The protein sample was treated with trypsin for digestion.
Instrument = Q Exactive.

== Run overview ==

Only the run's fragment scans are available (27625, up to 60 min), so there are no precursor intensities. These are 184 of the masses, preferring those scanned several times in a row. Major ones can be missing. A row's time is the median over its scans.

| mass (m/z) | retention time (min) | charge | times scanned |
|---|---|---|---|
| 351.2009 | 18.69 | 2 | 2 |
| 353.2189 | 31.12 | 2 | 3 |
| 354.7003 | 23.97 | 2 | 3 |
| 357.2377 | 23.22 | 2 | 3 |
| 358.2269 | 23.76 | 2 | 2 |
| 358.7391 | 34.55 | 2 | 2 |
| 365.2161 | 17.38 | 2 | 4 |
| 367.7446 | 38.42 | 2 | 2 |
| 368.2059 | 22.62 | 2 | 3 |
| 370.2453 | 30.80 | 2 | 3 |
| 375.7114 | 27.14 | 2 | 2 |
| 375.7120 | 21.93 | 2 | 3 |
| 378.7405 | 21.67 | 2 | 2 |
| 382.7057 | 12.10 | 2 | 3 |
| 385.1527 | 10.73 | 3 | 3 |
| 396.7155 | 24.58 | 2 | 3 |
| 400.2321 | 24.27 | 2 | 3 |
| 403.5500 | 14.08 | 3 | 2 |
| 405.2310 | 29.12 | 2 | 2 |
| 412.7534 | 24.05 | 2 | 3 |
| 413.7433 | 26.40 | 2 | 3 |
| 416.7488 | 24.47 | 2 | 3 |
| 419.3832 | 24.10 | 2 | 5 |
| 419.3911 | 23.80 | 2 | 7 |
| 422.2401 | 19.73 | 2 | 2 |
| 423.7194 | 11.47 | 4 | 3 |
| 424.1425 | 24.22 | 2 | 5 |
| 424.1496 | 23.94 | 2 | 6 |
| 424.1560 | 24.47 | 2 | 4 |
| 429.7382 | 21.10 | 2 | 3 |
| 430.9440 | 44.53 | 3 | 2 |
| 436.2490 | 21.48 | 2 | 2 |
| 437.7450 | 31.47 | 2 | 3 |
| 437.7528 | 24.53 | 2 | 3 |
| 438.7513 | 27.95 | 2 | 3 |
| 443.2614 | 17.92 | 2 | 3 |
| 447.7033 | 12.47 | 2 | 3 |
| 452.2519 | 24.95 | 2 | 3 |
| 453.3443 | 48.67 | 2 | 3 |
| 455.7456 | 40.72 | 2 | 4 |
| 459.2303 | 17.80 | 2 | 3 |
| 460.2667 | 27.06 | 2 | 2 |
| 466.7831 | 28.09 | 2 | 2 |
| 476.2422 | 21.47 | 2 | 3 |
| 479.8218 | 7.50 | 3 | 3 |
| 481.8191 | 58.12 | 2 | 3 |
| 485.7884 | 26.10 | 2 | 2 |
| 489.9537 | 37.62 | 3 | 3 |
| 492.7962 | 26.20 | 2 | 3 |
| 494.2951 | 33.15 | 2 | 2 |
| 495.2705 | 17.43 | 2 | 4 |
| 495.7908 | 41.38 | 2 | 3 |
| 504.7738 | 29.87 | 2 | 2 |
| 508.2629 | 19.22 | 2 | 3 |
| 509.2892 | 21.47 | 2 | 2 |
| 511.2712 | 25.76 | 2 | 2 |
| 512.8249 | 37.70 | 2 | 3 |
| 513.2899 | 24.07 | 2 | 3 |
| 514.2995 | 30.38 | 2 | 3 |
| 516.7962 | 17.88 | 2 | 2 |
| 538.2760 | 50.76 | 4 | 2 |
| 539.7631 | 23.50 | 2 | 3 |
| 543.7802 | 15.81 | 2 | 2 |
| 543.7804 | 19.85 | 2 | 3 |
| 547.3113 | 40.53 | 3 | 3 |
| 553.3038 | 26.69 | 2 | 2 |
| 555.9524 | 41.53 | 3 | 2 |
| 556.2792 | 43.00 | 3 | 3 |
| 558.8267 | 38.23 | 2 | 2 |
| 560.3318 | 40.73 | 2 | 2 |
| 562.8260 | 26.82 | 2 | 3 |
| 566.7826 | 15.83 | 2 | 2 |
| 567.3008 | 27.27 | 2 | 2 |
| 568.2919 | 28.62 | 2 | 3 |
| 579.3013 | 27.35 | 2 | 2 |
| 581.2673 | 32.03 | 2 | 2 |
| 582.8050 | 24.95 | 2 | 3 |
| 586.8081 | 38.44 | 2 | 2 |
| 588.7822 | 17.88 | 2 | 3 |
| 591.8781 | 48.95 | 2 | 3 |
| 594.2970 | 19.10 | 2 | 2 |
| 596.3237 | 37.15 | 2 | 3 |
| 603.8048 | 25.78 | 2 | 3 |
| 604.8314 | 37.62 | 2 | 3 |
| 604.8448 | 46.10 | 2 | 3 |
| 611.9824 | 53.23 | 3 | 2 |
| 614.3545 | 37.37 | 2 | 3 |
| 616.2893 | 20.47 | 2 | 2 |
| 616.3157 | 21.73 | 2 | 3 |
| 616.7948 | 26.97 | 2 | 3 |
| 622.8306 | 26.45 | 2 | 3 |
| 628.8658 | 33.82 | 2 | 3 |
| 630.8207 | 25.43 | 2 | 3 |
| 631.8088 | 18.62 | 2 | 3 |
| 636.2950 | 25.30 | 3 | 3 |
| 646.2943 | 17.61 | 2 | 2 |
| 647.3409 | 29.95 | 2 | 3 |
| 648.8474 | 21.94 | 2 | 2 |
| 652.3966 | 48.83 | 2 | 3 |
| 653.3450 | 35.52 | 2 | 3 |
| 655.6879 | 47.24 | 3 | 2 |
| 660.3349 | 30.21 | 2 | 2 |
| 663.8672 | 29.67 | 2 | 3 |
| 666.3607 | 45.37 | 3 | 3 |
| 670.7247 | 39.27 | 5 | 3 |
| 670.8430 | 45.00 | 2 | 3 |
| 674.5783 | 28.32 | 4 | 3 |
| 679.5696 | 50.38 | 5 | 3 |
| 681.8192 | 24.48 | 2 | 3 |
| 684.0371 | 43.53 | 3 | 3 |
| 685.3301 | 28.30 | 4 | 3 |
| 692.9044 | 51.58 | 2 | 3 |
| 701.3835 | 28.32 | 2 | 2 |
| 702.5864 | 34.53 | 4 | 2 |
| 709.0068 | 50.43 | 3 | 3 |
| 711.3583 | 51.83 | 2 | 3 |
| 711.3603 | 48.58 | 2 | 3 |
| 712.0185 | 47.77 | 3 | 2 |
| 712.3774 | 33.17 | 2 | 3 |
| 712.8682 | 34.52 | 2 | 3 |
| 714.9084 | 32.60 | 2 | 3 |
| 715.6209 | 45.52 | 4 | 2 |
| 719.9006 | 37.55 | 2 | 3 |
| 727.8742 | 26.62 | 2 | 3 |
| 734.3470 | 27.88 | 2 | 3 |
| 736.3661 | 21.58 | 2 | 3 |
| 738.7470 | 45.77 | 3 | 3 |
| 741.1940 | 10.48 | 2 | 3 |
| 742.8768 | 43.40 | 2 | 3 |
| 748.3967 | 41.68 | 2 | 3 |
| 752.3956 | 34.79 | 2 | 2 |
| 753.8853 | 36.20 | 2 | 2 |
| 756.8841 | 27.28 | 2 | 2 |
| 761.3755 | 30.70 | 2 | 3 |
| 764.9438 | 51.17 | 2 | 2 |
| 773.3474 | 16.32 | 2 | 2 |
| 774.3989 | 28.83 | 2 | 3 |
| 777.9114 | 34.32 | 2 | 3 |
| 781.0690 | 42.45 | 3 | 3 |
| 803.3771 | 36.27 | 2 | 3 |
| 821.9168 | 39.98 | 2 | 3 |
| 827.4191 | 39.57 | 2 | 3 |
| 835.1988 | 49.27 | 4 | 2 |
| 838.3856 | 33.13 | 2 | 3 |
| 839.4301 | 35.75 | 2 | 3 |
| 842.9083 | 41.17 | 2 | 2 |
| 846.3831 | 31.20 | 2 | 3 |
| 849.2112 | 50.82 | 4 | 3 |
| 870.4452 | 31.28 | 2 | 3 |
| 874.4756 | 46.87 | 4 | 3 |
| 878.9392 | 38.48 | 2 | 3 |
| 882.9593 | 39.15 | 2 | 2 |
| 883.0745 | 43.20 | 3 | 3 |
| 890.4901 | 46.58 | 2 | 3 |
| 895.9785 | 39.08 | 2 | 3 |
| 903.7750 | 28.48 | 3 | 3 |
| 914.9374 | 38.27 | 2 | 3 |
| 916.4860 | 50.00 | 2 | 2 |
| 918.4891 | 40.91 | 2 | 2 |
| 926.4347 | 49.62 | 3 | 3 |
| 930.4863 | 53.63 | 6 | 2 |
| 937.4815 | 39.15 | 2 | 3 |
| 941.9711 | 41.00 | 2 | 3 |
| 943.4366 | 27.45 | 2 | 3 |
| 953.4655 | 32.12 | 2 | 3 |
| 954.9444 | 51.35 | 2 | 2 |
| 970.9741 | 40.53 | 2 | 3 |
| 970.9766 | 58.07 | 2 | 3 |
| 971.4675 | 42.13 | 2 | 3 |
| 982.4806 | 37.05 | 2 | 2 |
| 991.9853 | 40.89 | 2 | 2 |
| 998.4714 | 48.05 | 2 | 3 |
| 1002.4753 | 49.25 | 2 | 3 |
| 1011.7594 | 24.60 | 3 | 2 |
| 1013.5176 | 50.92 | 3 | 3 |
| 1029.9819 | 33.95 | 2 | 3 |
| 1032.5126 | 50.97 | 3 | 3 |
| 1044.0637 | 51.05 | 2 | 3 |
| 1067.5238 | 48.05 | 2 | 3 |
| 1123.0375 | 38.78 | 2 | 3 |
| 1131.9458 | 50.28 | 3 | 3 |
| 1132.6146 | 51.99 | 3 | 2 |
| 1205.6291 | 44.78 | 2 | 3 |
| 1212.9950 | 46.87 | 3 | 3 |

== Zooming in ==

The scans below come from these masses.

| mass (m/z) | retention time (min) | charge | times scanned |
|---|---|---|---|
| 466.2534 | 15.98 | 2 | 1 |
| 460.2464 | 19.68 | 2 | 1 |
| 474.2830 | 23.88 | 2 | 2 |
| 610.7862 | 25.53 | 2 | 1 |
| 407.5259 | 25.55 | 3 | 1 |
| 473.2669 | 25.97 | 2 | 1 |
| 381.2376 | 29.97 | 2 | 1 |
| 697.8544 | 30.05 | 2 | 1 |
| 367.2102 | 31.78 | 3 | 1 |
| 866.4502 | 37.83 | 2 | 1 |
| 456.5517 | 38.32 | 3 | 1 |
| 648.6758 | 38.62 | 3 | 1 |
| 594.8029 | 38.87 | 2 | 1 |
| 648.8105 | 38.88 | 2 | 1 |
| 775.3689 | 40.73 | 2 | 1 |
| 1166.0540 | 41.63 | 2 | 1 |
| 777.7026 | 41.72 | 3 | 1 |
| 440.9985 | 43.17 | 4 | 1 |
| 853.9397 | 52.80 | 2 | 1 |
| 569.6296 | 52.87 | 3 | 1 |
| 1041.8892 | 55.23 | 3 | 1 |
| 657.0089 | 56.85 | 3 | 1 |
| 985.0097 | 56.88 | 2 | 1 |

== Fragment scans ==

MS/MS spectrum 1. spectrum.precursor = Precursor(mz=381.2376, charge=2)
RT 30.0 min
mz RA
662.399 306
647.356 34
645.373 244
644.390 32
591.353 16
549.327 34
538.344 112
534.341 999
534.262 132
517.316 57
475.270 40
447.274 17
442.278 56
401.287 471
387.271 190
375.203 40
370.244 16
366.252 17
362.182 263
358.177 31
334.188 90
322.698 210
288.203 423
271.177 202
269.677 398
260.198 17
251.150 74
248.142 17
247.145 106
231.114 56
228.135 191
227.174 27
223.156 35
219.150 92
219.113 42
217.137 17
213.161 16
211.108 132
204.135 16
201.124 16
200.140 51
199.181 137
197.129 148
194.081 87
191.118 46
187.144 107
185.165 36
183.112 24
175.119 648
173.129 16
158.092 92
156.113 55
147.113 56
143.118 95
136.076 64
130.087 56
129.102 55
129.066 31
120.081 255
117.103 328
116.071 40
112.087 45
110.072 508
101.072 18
Putative peptide: GLGFVLR 95%
Matched peaks: 175.119 = y1, 288.203 = y2, 387.271 = y3, 534.341 = y4, 228.135 = b3, 375.203 = b4, 158.092 = y1-NH3, 271.177 = y2-NH3, 370.244 = y3-NH3, 517.316 = y4-NH3, 143.118 = a2, 200.140 = a3, 112.087 = Imm-R-NH3, 120.081 = Imm-F

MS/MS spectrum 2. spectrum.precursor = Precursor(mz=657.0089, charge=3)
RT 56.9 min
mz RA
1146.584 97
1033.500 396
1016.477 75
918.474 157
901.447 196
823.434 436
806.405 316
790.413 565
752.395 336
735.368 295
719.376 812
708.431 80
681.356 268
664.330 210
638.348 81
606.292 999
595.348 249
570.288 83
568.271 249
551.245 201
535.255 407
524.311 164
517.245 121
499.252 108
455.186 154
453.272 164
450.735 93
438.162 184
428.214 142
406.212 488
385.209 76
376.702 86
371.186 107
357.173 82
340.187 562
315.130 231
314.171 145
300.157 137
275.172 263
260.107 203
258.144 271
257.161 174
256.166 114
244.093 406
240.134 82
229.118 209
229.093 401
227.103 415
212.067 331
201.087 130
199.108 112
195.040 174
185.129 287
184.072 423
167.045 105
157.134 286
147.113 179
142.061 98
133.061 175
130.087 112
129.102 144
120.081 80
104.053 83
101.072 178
Putative peptide: NNPELLAAIDQAIAEMQK 99%
Matched peaks: 147.113 = y1, 275.172 = y2, 406.212 = y3, 535.255 = y4, 606.292 = y5, 719.376 = y6, 790.413 = y7, 918.474 = y8, 1033.500 = y9, 1146.584 = y10, 229.093 = b2, 455.186 = b4, 568.271 = b5, 681.356 = b6, 752.395 = b7, 823.434 = b8, 129.102 = y1-H2O, 130.087 = y1-NH3, 257.161 = y2-H2O, 258.144 = y2-NH3, 517.245 = y4-H2O, 901.447 = y8-NH3, 450.735 = y8-H2O^2, 1016.477 = y9-NH3, 212.067 = b2-NH3, 438.162 = b4-NH3, 551.245 = b5-NH3, 664.330 = b6-NH3, 735.368 = b7-NH3, 806.405 = b8-NH3, 157.134 = int(LA-CO), 185.129 = int(LA), 199.108 = int(PE-CO), 201.087 = int(AE), 227.103 = int(PE), 229.118 = int(ID), 244.093 = int(DQ), 256.166 = int(LAA), 260.107 = int(MQ), 300.157 = int(AID), 314.171 = int(IAE), 315.130 = int(DQA), 340.187 = int(PEL), 385.209 = int(AIAE), 428.214 = int(AIDQ), 453.272 = int(PELL), 524.311 = int(PELLA), 595.348 = int(PELLAA), 101.072 = Imm-Q, 104.053 = Imm-M

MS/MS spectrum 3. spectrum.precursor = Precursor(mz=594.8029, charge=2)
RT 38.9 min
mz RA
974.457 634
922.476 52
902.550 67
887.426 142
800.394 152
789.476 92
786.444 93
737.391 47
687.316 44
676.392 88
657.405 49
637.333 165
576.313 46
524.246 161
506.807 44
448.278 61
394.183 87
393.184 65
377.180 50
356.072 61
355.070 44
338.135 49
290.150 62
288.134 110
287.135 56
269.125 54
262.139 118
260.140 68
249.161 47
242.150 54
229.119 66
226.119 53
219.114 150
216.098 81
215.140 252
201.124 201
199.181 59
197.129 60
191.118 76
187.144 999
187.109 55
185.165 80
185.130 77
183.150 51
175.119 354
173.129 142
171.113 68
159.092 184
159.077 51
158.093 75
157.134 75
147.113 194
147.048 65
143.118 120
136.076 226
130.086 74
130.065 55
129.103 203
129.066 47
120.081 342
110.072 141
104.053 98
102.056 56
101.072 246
Putative peptide: TLSSYLFSDR 90%
Matched peaks: 175.119 = y1, 290.150 = y2, 377.180 = y3, 524.246 = y4, 637.333 = y5, 800.394 = y6, 887.426 = y7, 974.457 = y8, 215.140 = b2, 158.093 = y1-NH3, 197.129 = b2-H2O, 187.144 = a2, 173.129 = int(LS-CO), 201.124 = int(LS), 338.135 = int(SSY), 120.081 = Imm-F, 136.076 = Imm-Y

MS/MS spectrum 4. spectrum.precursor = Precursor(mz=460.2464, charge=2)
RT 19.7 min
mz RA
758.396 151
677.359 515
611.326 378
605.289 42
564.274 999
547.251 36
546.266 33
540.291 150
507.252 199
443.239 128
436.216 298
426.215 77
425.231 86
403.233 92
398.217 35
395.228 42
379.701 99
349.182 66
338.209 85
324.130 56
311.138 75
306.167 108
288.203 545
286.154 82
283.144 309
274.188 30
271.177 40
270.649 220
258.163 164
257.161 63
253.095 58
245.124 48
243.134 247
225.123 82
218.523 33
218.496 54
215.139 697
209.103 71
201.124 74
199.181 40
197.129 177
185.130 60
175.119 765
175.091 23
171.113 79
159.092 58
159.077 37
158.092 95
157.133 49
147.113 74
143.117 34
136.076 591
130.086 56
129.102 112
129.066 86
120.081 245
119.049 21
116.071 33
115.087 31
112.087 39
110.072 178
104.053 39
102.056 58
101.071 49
Putative peptide: ELLGASSSR 98%
Matched peaks: 175.119 = y1, 349.182 = y3, 436.216 = y4, 507.252 = y5, 564.274 = y6, 677.359 = y7, 243.134 = b2, 158.092 = y1-NH3, 245.124 = y2-NH3, 546.266 = y6-H2O, 547.251 = y6-NH3, 225.123 = b2-H2O, 338.209 = b3-H2O, 395.228 = b4-H2O, 102.056 = a1, 215.139 = a2, 101.071 = int(GA-CO), 129.066 = int(GA), 143.117 = int(LG-CO), 159.077 = int(AS), 171.113 = int(LG), 112.087 = Imm-R-NH3
Apparently also in the isolation window: YFAHDIR [z=2] - 288.203 = y2, 311.138 = b2, 403.233 = y3, 540.291 = y4, 611.326 = y5, 758.396 = y6

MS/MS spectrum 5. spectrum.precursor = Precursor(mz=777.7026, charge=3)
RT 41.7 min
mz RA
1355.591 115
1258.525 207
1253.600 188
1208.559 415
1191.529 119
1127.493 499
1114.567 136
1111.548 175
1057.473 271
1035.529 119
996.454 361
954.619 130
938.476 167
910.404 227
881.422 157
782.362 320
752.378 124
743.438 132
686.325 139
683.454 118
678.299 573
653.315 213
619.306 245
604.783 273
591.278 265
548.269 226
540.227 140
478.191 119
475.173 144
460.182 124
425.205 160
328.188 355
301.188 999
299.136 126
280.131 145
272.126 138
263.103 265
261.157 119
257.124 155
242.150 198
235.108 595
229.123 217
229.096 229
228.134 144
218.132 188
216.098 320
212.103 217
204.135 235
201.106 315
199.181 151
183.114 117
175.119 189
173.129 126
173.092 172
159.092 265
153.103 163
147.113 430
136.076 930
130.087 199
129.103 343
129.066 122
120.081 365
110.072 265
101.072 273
Putative peptide: DFSQLIQQYPNSQYATDANK 99%
Matched peaks: 147.113 = y1, 261.157 = y2, 548.269 = y5, 619.306 = y6, 782.362 = y7, 1208.559 = y11, 604.783 = y11^2, 263.103 = b2, 478.191 = b4, 591.278 = b5, 129.103 = y1-H2O, 130.087 = y1-NH3, 1191.529 = y11-NH3, 460.182 = b4-H2O, 235.108 = a2, 299.136 = int(PNS), 101.072 = Imm-Q, 120.081 = Imm-F, 136.076 = Imm-Y
Apparently also in the isolation window: EAPMMDEVLDYDK [z=2] - 425.205 = y3, 653.315 = y5, 881.422 = y7, 996.454 = y8, 1127.493 = y9, 1355.591 = y11

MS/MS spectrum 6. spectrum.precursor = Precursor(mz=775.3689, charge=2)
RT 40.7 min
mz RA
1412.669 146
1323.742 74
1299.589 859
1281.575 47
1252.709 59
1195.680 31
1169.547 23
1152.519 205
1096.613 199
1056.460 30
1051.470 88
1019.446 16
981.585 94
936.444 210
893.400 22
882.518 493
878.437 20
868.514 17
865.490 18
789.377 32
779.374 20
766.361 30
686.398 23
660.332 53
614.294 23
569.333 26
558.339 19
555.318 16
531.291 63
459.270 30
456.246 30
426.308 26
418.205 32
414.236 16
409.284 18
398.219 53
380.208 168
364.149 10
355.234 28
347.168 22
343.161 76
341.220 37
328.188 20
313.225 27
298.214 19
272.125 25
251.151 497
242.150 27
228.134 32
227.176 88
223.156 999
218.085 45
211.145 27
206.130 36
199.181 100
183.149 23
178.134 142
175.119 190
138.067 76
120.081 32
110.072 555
Putative peptide: HIFTDFEELAGDR 99%
Matched peaks: 175.119 = y1, 347.168 = y3, 418.205 = y4, 531.291 = y5, 660.332 = y6, 789.377 = y7, 936.444 = y8, 1051.470 = y9, 1152.519 = y10, 1299.589 = y11, 1412.669 = y12, 251.151 = b2, 398.219 = b3, 614.294 = b5, 1019.446 = b8, 1281.575 = y11-H2O, 380.208 = b3-H2O, 223.156 = a2, 766.361 = parent-H2O^2, 242.150 = int(LAG), 364.149 = int(FTD), 110.072 = Imm-H, 120.081 = Imm-F
Apparently also in the isolation window: LLAGVDVPVQVGGGIR [z=2] - 227.176 = b2, 298.214 = b3, 355.234 = b4, 459.270 = y5, 558.339 = y6, 569.333 = b6, 686.398 = y7, 882.518 = y9, 981.585 = y10, 1096.613 = y11, 1195.680 = y12, 1252.709 = y13, 1323.742 = y14

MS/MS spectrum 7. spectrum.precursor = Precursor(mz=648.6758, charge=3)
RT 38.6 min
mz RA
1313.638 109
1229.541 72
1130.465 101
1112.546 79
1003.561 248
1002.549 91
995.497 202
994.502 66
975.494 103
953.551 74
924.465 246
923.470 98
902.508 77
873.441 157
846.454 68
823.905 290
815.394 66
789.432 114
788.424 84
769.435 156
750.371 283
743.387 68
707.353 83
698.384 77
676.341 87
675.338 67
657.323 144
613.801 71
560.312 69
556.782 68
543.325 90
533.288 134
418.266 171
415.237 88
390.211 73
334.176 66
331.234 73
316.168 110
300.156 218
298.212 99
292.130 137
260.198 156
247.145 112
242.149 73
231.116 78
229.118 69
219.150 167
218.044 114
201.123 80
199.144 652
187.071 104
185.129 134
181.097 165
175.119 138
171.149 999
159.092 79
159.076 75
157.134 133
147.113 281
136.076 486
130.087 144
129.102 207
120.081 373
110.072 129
Putative peptide: VVVFSVSNHEDDVVSALK 99%
Matched peaks: 147.113 = y1, 260.198 = y2, 331.234 = y3, 418.266 = y4, 846.454 = y8, 975.494 = y9, 1112.546 = y10, 556.782 = y10^2, 613.801 = y11^2, 1313.638 = y12, 657.323 = y12^2, 750.371 = y14^2, 823.905 = y15^2, 873.441 = y16^2, 199.144 = b2, 298.212 = b3, 129.102 = y1-H2O, 130.087 = y1-NH3, 201.123 = y4-NH3^2, 815.394 = y15-NH3^2, 171.149 = a2, 157.134 = int(AL-CO), 159.076 = int(SA), 185.129 = int(AL), 219.150 = int(VF-CO), 247.145 = int(VF), 316.168 = int(VFS-H2O), 334.176 = int(VFS), 110.072 = Imm-H, 120.081 = Imm-F

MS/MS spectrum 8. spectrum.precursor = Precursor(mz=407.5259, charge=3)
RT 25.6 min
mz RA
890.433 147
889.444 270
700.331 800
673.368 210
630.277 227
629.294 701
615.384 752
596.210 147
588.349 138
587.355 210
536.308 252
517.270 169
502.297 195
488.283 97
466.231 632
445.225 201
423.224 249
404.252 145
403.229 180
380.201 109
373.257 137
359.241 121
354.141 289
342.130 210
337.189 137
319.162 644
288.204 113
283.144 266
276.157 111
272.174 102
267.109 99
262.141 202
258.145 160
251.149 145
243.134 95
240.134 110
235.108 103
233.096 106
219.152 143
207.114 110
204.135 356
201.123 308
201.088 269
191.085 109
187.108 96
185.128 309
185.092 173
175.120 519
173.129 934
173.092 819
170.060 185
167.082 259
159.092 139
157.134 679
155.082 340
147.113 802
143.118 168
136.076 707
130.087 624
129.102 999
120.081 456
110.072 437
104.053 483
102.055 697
Putative peptide: AEMSEHLFEK 99%
Matched peaks: 147.113 = y1, 276.157 = y2, 423.224 = y3, 536.308 = y4, 673.368 = y5, 337.189 = y5^2, 889.444 = y7, 445.225 = y7^2, 201.088 = b2, 129.102 = y1-H2O, 130.087 = y1-NH3, 258.145 = y2-H2O, 173.092 = a2, 354.141 = int(SEH), 102.055 = Imm-E, 104.053 = Imm-M, 110.072 = Imm-H, 120.081 = Imm-F

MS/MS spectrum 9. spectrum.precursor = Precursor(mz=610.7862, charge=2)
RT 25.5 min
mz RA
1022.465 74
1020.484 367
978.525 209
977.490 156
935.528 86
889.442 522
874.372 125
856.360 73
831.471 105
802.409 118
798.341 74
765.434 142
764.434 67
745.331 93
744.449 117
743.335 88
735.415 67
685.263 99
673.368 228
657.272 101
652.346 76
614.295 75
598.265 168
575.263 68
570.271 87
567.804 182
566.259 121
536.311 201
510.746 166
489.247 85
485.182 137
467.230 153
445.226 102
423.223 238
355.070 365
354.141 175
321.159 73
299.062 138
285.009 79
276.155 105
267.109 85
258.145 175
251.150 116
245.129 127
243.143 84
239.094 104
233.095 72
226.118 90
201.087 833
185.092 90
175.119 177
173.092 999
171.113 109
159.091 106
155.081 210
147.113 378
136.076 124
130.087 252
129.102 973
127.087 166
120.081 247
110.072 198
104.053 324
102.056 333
The same neutral mass as scan 8, at another charge and at about the same time. The peaks in common include scan 8's b2, y1, y2, y3, y4, y5, y7 and y7^2.
Putative peptide: AEMSEHLFEK 99%
Matched peaks: 147.113 = y1, 276.155 = y2, 423.223 = y3, 536.311 = y4, 673.368 = y5, 802.409 = y6, 889.442 = y7, 445.226 = y7^2, 1020.484 = y8, 510.746 = y8^2, 575.263 = y9^2, 201.087 = b2, 685.263 = b6, 798.341 = b7, 129.102 = y1-H2O, 130.087 = y1-NH3, 258.145 = y2-H2O, 566.259 = y9-H2O^2, 173.092 = a2, 251.150 = int(HL), 267.109 = int(EH), 354.141 = int(SEH), 485.182 = int(MSEH), 102.056 = Imm-E, 104.053 = Imm-M, 110.072 = Imm-H, 120.081 = Imm-F

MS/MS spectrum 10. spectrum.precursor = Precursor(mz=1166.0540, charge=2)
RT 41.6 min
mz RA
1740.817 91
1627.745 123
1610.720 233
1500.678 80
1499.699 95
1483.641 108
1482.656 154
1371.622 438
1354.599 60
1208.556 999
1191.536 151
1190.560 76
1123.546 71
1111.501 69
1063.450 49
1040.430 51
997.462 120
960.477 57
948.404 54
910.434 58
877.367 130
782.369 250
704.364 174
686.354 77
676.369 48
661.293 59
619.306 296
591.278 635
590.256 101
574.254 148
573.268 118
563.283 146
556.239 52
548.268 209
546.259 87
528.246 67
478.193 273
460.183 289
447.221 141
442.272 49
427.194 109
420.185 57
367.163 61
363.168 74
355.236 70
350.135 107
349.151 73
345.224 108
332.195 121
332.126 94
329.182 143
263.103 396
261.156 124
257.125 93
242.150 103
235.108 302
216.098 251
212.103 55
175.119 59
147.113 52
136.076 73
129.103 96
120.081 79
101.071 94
The same neutral mass as scan 5, at another charge and at about the same time. Recurring here: that scan's b4, b5, y1, y2, y5, y6, y7 and y11.
Putative peptide: DFSQLIQQYPNSQYATDANK 99%
Matched peaks: 147.113 = y1, 261.156 = y2, 332.195 = y3, 447.221 = y4, 548.268 = y5, 619.306 = y6, 782.369 = y7, 910.434 = y8, 997.462 = y9, 1111.501 = y10, 1208.556 = y11, 1371.622 = y12, 1627.745 = y14, 1740.817 = y15, 263.103 = b2, 350.135 = b3, 478.193 = b4, 591.278 = b5, 704.364 = b6, 960.477 = b8, 1123.546 = b9, 129.103 = y1-H2O, 1191.536 = y11-NH3, 1354.599 = y12-NH3, 1482.656 = y13-NH3, 1610.720 = y14-NH3, 332.126 = b3-H2O, 460.183 = b4-H2O, 573.268 = b5-H2O, 574.254 = b5-NH3, 686.354 = b6-H2O, 235.108 = a2, 563.283 = a5, 676.369 = a6, 212.103 = int(PN), 216.098 = int(SQ), 242.150 = int(QL), 257.125 = int(QQ), 329.182 = int(SQL), 355.236 = int(QLI), 363.168 = int(FSQ), 420.185 = int(QQY), 427.194 = int(PNSQ), 590.256 = int(PNSQY), 661.293 = int(PNSQYA), 101.071 = Imm-Q, 120.081 = Imm-F, 136.076 = Imm-Y

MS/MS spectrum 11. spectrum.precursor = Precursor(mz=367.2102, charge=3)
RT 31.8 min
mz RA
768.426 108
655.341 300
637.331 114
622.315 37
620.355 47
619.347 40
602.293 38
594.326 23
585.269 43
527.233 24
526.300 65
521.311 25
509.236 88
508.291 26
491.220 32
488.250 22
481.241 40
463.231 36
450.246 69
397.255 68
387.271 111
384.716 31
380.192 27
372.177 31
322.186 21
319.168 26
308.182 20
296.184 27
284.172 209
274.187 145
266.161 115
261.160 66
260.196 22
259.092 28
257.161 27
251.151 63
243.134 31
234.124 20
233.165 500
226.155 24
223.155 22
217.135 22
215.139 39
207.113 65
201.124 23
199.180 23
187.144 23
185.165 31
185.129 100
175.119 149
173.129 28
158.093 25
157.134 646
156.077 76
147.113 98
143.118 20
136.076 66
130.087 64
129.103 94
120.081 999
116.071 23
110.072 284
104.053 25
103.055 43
Putative peptide: AIFIEELHK 99%
Matched peaks: 147.113 = y1, 284.172 = y2, 397.255 = y3, 526.300 = y4, 655.341 = y5, 768.426 = y6, 384.716 = y6^2, 185.129 = b2, 129.103 = y1-H2O, 130.087 = y1-NH3, 266.161 = y2-H2O, 508.291 = y4-H2O, 637.331 = y5-H2O, 319.168 = y5-H2O^2, 157.134 = a2, 215.139 = int(IE-CO), 223.155 = int(LH-CO), 233.165 = int(IF-CO), 243.134 = int(IE), 251.151 = int(LH), 259.092 = int(EE), 261.160 = int(IF), 372.177 = int(IEE), 380.192 = int(ELH), 509.236 = int(EELH), 110.072 = Imm-H, 120.081 = Imm-F

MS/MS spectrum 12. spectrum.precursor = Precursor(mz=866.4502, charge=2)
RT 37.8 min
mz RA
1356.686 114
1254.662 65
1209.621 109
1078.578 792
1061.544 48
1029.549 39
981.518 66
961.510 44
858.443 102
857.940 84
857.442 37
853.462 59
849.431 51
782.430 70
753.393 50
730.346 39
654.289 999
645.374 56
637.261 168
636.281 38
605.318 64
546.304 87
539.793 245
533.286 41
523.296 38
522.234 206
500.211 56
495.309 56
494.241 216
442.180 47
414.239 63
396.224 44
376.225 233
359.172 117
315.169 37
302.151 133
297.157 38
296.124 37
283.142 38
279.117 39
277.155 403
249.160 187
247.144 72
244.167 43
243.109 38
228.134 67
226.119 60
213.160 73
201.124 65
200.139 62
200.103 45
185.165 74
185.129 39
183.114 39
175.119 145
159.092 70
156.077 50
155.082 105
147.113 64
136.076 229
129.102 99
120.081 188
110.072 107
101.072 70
Putative peptide: YLVFMPGAAHVGVSQR 90%
Matched peaks: 175.119 = y1, 546.304 = y5, 645.374 = y6, 782.430 = y7, 853.462 = y8, 981.518 = y10, 1078.578 = y11, 539.793 = y11^2, 1209.621 = y12, 605.318 = y12^2, 1356.686 = y13, 277.155 = b2, 376.225 = b3, 523.296 = b4, 1061.544 = y11-NH3, 249.160 = a2, 857.442 = parent-H2O^2, 857.940 = parent-NH3^2, 155.082 = int(PG), 185.165 = int(LV-CO), 200.103 = int(GAA), 213.160 = int(LV), 226.119 = int(PGA), 247.144 = int(VF), 279.117 = int(FM), 297.157 = int(PGAA), 315.169 = int(VSQ), 533.286 = int(PGAAHV), 101.072 = Imm-Q, 110.072 = Imm-H, 120.081 = Imm-F, 136.076 = Imm-Y, 858.443 = parent-NH3^2 iso1

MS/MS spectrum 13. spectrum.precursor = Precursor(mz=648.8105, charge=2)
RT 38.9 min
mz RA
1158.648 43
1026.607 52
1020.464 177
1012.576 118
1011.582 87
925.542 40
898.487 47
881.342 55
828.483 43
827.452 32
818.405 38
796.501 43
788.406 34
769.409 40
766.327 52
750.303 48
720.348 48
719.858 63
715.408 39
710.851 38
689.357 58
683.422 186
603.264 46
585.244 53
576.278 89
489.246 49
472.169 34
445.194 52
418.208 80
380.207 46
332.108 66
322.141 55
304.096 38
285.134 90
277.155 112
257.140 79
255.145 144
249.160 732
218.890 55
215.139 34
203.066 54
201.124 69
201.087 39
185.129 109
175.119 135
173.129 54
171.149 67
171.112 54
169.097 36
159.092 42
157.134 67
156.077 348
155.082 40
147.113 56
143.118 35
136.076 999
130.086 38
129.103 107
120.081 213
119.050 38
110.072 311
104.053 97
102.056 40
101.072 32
Putative peptide: not identified

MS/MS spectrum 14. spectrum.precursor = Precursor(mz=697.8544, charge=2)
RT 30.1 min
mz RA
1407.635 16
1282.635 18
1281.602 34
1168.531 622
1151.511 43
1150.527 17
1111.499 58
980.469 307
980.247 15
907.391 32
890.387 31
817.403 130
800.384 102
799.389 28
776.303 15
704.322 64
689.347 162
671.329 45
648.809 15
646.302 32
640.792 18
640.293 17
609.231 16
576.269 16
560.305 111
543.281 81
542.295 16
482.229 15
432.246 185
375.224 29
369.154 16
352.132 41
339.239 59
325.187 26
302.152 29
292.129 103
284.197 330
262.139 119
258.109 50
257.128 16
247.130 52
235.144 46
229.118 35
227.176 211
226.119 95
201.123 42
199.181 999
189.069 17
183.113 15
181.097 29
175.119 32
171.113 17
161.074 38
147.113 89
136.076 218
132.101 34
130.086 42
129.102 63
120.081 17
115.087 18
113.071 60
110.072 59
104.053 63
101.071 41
Putative peptide: LIGMYQEQGIDK 99%
Matched peaks: 147.113 = y1, 262.139 = y2, 375.224 = y3, 432.246 = y4, 560.305 = y5, 689.347 = y6, 817.403 = y7, 980.469 = y8, 1111.499 = y9, 1168.531 = y10, 1281.602 = y11, 227.176 = b2, 284.197 = b3, 129.102 = y1-H2O, 130.086 = y1-NH3, 542.295 = y5-H2O, 543.281 = y5-NH3, 671.329 = y6-H2O, 799.389 = y7-H2O, 800.384 = y7-NH3, 482.229 = y8-NH3^2, 1150.527 = y10-H2O, 1151.511 = y10-NH3, 199.181 = a2, 161.074 = int(GM-CO), 171.113 = int(IG), 189.069 = int(GM), 201.123 = int(ID-CO), 229.118 = int(ID), 258.109 = int(QE), 292.129 = int(YQ), 302.152 = int(IGM), 352.132 = int(GMY), 101.071 = Imm-Q, 104.053 = Imm-M, 136.076 = Imm-Y

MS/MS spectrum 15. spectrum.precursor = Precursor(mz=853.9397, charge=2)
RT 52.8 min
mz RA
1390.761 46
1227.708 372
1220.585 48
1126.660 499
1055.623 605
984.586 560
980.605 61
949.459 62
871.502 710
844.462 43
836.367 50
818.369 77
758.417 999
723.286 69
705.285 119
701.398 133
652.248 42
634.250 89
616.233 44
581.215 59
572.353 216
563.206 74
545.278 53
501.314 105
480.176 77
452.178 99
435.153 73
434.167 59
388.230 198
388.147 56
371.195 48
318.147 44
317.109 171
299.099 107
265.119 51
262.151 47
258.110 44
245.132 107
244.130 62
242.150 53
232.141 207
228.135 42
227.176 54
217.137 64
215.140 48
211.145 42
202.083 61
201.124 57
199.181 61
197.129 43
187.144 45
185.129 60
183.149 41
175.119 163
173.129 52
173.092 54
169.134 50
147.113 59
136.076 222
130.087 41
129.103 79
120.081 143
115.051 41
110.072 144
Putative peptide: GGSDYTAALLGEALGVGR 99%
Matched peaks: 175.119 = y1, 232.141 = y2, 388.230 = y4, 501.314 = y5, 572.353 = y6, 701.398 = y7, 758.417 = y8, 871.502 = y9, 984.586 = y10, 1055.623 = y11, 1126.660 = y12, 1227.708 = y13, 1390.761 = y14, 115.051 = b2, 202.083 = b3, 317.109 = b4, 480.176 = b5, 581.215 = b6, 949.459 = b10, 299.099 = b4-H2O, 563.206 = b6-H2O, 634.250 = b7-H2O, 705.285 = b8-H2O, 818.369 = b9-H2O, 452.178 = a5, 173.092 = int(TA), 185.129 = int(AL), 199.181 = int(LL-CO), 227.176 = int(LL), 242.150 = int(ALG), 244.130 = int(TAA), 258.110 = int(GEA), 265.119 = int(YT), 371.195 = int(LGEA), 136.076 = Imm-Y

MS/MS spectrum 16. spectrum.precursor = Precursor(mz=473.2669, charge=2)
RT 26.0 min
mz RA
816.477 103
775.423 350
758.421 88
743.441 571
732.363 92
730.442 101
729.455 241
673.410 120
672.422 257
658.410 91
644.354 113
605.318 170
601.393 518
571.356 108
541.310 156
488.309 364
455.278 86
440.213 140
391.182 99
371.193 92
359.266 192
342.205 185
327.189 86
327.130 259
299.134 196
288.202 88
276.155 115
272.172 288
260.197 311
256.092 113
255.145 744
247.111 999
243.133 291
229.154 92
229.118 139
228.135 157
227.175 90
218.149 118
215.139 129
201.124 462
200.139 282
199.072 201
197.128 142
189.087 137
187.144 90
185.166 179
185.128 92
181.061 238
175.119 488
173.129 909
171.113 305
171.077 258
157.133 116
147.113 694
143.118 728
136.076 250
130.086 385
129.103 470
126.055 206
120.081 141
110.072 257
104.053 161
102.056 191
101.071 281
Putative peptide: AVGITLDEK 99%
Matched peaks: 147.113 = y1, 276.155 = y2, 391.182 = y3, 605.318 = y5, 775.423 = y7, 171.113 = b2, 228.135 = b3, 129.103 = y1-H2O, 130.086 = y1-NH3, 143.118 = a2, 200.139 = a3, 102.056 = Imm-E

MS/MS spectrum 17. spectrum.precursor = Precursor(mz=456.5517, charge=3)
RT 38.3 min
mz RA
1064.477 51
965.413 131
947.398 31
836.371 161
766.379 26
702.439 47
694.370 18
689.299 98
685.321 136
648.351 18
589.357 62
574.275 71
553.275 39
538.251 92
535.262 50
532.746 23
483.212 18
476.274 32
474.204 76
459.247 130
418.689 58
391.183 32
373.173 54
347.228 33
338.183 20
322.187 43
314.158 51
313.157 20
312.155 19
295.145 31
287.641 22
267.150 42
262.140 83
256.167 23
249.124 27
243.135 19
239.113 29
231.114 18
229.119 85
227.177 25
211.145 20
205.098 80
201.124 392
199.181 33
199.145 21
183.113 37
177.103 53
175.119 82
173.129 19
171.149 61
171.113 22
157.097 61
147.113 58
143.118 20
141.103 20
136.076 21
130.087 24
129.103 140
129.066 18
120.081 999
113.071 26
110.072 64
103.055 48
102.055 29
Putative peptide: FGVVEFDDHFR 99%
Matched peaks: 175.119 = y1, 322.187 = y2, 459.247 = y3, 574.275 = y4, 287.641 = y4^2, 689.299 = y5, 836.371 = y6, 418.689 = y6^2, 965.413 = y7, 483.212 = y7^2, 1064.477 = y8, 532.746 = y8^2, 205.098 = b2, 947.398 = y7-H2O, 474.204 = y7-H2O^2, 177.103 = a2, 129.103 = int(GV-CO), 157.097 = int(GV), 171.149 = int(VV-CO), 199.145 = int(VV), 201.124 = int(VE-CO), 229.119 = int(VE), 256.167 = int(GVV), 102.055 = Imm-E, 110.072 = Imm-H, 120.081 = Imm-F

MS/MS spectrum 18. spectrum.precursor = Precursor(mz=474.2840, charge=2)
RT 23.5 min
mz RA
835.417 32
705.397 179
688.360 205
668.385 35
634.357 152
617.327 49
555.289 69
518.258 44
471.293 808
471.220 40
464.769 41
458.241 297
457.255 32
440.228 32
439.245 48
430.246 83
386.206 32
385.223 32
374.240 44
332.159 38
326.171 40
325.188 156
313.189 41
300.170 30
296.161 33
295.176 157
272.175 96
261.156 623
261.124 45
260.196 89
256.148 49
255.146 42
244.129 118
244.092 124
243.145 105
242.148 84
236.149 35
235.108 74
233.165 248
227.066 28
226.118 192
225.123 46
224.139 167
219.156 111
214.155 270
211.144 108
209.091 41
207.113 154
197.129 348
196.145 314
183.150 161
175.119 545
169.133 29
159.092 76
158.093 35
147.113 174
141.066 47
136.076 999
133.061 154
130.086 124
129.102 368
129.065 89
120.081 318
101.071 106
Putative peptide: no confident match
Several fragments fit a peptide of similar m/z: QLAYPINK [z=2] - 147.113 = y1, 242.148 = b2, 261.156 = y2, 313.189 = b3, 374.240 = y3, 471.293 = y4, 634.357 = y5, 705.397 = y6

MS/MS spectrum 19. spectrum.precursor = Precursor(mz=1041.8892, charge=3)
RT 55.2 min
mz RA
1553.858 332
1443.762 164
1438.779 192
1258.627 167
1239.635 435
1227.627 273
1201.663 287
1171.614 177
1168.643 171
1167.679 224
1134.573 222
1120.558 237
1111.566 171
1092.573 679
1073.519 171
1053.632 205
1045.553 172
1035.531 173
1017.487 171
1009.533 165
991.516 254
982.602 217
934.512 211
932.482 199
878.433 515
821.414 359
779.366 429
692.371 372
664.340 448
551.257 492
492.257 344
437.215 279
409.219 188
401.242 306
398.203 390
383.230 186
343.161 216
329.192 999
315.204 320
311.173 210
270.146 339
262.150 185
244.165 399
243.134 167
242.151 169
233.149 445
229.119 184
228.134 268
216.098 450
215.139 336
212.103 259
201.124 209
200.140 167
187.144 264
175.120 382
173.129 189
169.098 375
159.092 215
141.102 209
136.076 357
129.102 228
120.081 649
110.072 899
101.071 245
Putative peptide: LGSGGVMLPNHAPLVIAEQFGTLESLYPGR 90%
Matched peaks: 175.120 = y1, 329.192 = y3, 492.257 = y4, 692.371 = y6, 821.414 = y7, 934.512 = y8, 1035.531 = y9, 1092.573 = y10, 1239.635 = y11, 1134.573 = b12, 1443.762 = b15, 664.340 = b14-NH3^2, 101.071 = Imm-Q, 110.072 = Imm-H, 120.081 = Imm-F, 136.076 = Imm-Y

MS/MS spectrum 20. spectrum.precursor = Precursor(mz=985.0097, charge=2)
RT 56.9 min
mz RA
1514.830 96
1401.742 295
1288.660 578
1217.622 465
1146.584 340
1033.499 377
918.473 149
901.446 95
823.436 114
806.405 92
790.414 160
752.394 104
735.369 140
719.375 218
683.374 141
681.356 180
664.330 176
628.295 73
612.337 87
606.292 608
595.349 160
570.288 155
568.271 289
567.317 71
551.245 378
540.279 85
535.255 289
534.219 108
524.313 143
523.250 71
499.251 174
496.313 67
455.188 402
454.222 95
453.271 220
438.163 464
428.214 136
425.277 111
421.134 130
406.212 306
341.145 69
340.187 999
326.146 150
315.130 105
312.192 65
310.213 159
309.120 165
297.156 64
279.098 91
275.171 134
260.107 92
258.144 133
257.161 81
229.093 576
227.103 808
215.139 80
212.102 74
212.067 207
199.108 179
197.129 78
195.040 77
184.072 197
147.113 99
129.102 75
Same neutral mass as scan 2, at another charge and at about the same time. Recurring here: scan 2's y3, y4, y5, y6, y7, y8, y9 and y10.
Putative peptide: NNPELLAAIDQAIAEMQK 99%
Matched peaks: 147.113 = y1, 275.171 = y2, 406.212 = y3, 535.255 = y4, 606.292 = y5, 719.375 = y6, 790.414 = y7, 918.473 = y8, 1033.499 = y9, 1146.584 = y10, 1217.622 = y11, 1288.660 = y12, 1401.742 = y13, 1514.830 = y14, 229.093 = b2, 326.146 = b3, 455.188 = b4, 568.271 = b5, 681.356 = b6, 752.394 = b7, 823.436 = b8, 129.102 = y1-H2O, 257.161 = y2-H2O, 258.144 = y2-NH3, 901.446 = y8-NH3, 212.067 = b2-NH3, 309.120 = b3-NH3, 438.163 = b4-NH3, 551.245 = b5-NH3, 664.330 = b6-NH3, 735.369 = b7-NH3, 806.405 = b8-NH3, 540.279 = a5, 199.108 = int(PE-CO), 212.102 = int(NP), 227.103 = int(PE), 260.107 = int(MQ), 315.130 = int(DQA), 340.187 = int(PEL), 341.145 = int(NPE), 428.214 = int(AIDQ), 453.271 = int(PELL), 595.349 = int(PELLAA)

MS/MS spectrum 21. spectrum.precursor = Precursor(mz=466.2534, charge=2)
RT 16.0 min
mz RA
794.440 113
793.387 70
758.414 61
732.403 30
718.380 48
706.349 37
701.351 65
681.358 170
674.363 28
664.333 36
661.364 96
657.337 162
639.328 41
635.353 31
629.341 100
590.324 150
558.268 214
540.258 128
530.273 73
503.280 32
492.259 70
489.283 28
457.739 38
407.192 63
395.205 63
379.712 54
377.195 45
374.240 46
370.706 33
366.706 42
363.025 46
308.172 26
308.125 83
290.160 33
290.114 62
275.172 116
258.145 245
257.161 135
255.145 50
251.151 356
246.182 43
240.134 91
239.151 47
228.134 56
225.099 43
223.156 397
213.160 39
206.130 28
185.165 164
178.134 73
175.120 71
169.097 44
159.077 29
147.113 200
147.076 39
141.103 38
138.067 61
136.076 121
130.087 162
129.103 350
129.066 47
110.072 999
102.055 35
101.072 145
Putative peptide: HLGSYVQK 99%
Matched peaks: 147.113 = y1, 275.172 = y2, 374.240 = y3, 681.358 = y6, 794.440 = y7, 251.151 = b2, 308.172 = b3, 395.205 = b4, 558.268 = b5, 657.337 = b6, 129.103 = y1-H2O, 130.087 = y1-NH3, 257.161 = y2-H2O, 258.145 = y2-NH3, 664.333 = y6-NH3, 290.160 = b3-H2O, 377.195 = b4-H2O, 540.258 = b5-H2O, 639.328 = b6-H2O, 223.156 = a2, 530.273 = a5, 629.341 = a6, 457.739 = parent-NH3^2, 228.134 = int(VQ), 290.114 = int(GSY-H2O), 308.125 = int(GSY), 407.192 = int(GSYV), 101.072 = Imm-Q, 110.072 = Imm-H, 136.076 = Imm-Y

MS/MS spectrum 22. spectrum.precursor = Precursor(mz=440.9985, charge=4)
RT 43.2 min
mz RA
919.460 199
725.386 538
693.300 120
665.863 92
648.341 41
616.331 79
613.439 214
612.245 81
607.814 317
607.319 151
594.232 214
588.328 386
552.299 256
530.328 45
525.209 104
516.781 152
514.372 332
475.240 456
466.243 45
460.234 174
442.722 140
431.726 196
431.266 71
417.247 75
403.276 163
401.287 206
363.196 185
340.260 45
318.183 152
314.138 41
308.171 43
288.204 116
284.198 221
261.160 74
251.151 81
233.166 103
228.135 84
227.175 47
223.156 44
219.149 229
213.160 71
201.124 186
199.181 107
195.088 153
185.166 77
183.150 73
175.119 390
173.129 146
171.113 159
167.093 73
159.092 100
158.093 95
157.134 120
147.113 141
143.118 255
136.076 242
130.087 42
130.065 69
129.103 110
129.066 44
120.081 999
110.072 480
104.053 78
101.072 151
Putative peptide: LGLFVQALGHHIGGWR 99%
Matched peaks: 175.119 = y1, 475.240 = y4, 588.328 = y5, 725.386 = y6, 363.196 = y6^2, 431.726 = y7^2, 919.460 = y8, 460.234 = y8^2, 516.781 = y9^2, 552.299 = y10^2, 616.331 = y11^2, 665.863 = y12^2, 171.113 = b2, 284.198 = b3, 431.266 = b4, 530.328 = b5, 158.093 = y1-NH3, 607.814 = y11-NH3^2, 143.118 = a2, 167.093 = int(GH-CO), 195.088 = int(GH), 223.156 = int(HI-CO), 228.135 = int(VQ), 233.166 = int(LF-CO), 251.151 = int(HI), 261.160 = int(LF), 308.171 = int(LGH), 318.183 = int(GLF), 101.072 = Imm-Q, 110.072 = Imm-H, 120.081 = Imm-F, 159.092 = Imm-W

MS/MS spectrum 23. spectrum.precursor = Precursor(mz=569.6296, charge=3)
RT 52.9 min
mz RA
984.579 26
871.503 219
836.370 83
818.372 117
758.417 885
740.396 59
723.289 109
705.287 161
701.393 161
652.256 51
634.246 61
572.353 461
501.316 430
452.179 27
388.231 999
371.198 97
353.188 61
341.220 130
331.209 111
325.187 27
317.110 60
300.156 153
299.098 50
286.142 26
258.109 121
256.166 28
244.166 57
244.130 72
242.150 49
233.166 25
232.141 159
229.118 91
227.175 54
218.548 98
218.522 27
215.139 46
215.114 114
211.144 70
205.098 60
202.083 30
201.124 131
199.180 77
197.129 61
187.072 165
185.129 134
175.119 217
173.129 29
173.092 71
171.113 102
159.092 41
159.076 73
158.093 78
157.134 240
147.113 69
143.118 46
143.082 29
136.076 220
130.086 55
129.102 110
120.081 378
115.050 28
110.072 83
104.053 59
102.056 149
The same neutral mass as scan 15, in a different charge state and at about the same time. The peaks in common include that scan's y2, y4, y5, y6, y7, y8, y9 and y10.
Putative peptide: GGSDYTAALLGEALGVGR 99%
Matched peaks: 175.119 = y1, 232.141 = y2, 331.209 = y3, 388.231 = y4, 501.316 = y5, 572.353 = y6, 701.393 = y7, 758.417 = y8, 871.503 = y9, 984.579 = y10, 115.050 = b2, 202.083 = b3, 317.110 = b4, 652.256 = b7, 723.289 = b8, 158.093 = y1-NH3, 215.114 = y2-NH3, 299.098 = b4-H2O, 634.246 = b7-H2O, 705.287 = b8-H2O, 818.372 = b9-H2O, 143.082 = int(AA), 143.118 = int(LG-CO), 157.134 = int(AL-CO), 159.076 = int(GE-CO), 171.113 = int(LG), 173.092 = int(TA), 185.129 = int(AL), 187.072 = int(GE), 199.180 = int(LL-CO), 227.175 = int(LL), 242.150 = int(ALG), 244.130 = int(TAA), 256.166 = int(AAL), 258.109 = int(GEA), 300.156 = int(LGE), 341.220 = int(ALGV), 102.056 = Imm-E, 136.076 = Imm-Y

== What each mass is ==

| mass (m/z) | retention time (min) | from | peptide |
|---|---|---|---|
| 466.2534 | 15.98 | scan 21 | HLGSYVQK |
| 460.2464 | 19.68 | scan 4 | ELLGASSSR |
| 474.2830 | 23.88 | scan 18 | no label |
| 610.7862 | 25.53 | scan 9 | AEMSEHLFEK |
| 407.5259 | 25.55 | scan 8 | AEMSEHLFEK |
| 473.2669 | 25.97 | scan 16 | AVGITLDEK |
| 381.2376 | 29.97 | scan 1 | GLGFVLR |
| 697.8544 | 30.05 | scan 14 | LIGMYQEQGIDK |
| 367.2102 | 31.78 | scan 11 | AIFIEELHK |
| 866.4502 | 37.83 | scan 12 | YLVFMPGAAHVGVSQR |
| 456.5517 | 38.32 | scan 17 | FGVVEFDDHFR |
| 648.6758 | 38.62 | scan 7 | VVVFSVSNHEDDVVSALK |
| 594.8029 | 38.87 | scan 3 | TLSSYLFSDR |
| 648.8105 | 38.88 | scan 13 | no label |
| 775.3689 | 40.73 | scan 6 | HIFTDFEELAGDR |
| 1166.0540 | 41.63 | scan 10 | DFSQLIQQYPNSQYATDANK |
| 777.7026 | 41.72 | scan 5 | DFSQLIQQYPNSQYATDANK |
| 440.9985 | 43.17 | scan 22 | LGLFVQALGHHIGGWR |
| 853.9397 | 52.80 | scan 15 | GGSDYTAALLGEALGVGR |
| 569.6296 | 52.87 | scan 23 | GGSDYTAALLGEALGVGR |
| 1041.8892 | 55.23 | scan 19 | LGSGGVMLPNHAPLVIAEQFGTLESLYPGR |
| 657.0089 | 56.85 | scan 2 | NNPELLAAIDQAIAEMQK |
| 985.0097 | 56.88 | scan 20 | NNPELLAAIDQAIAEMQK |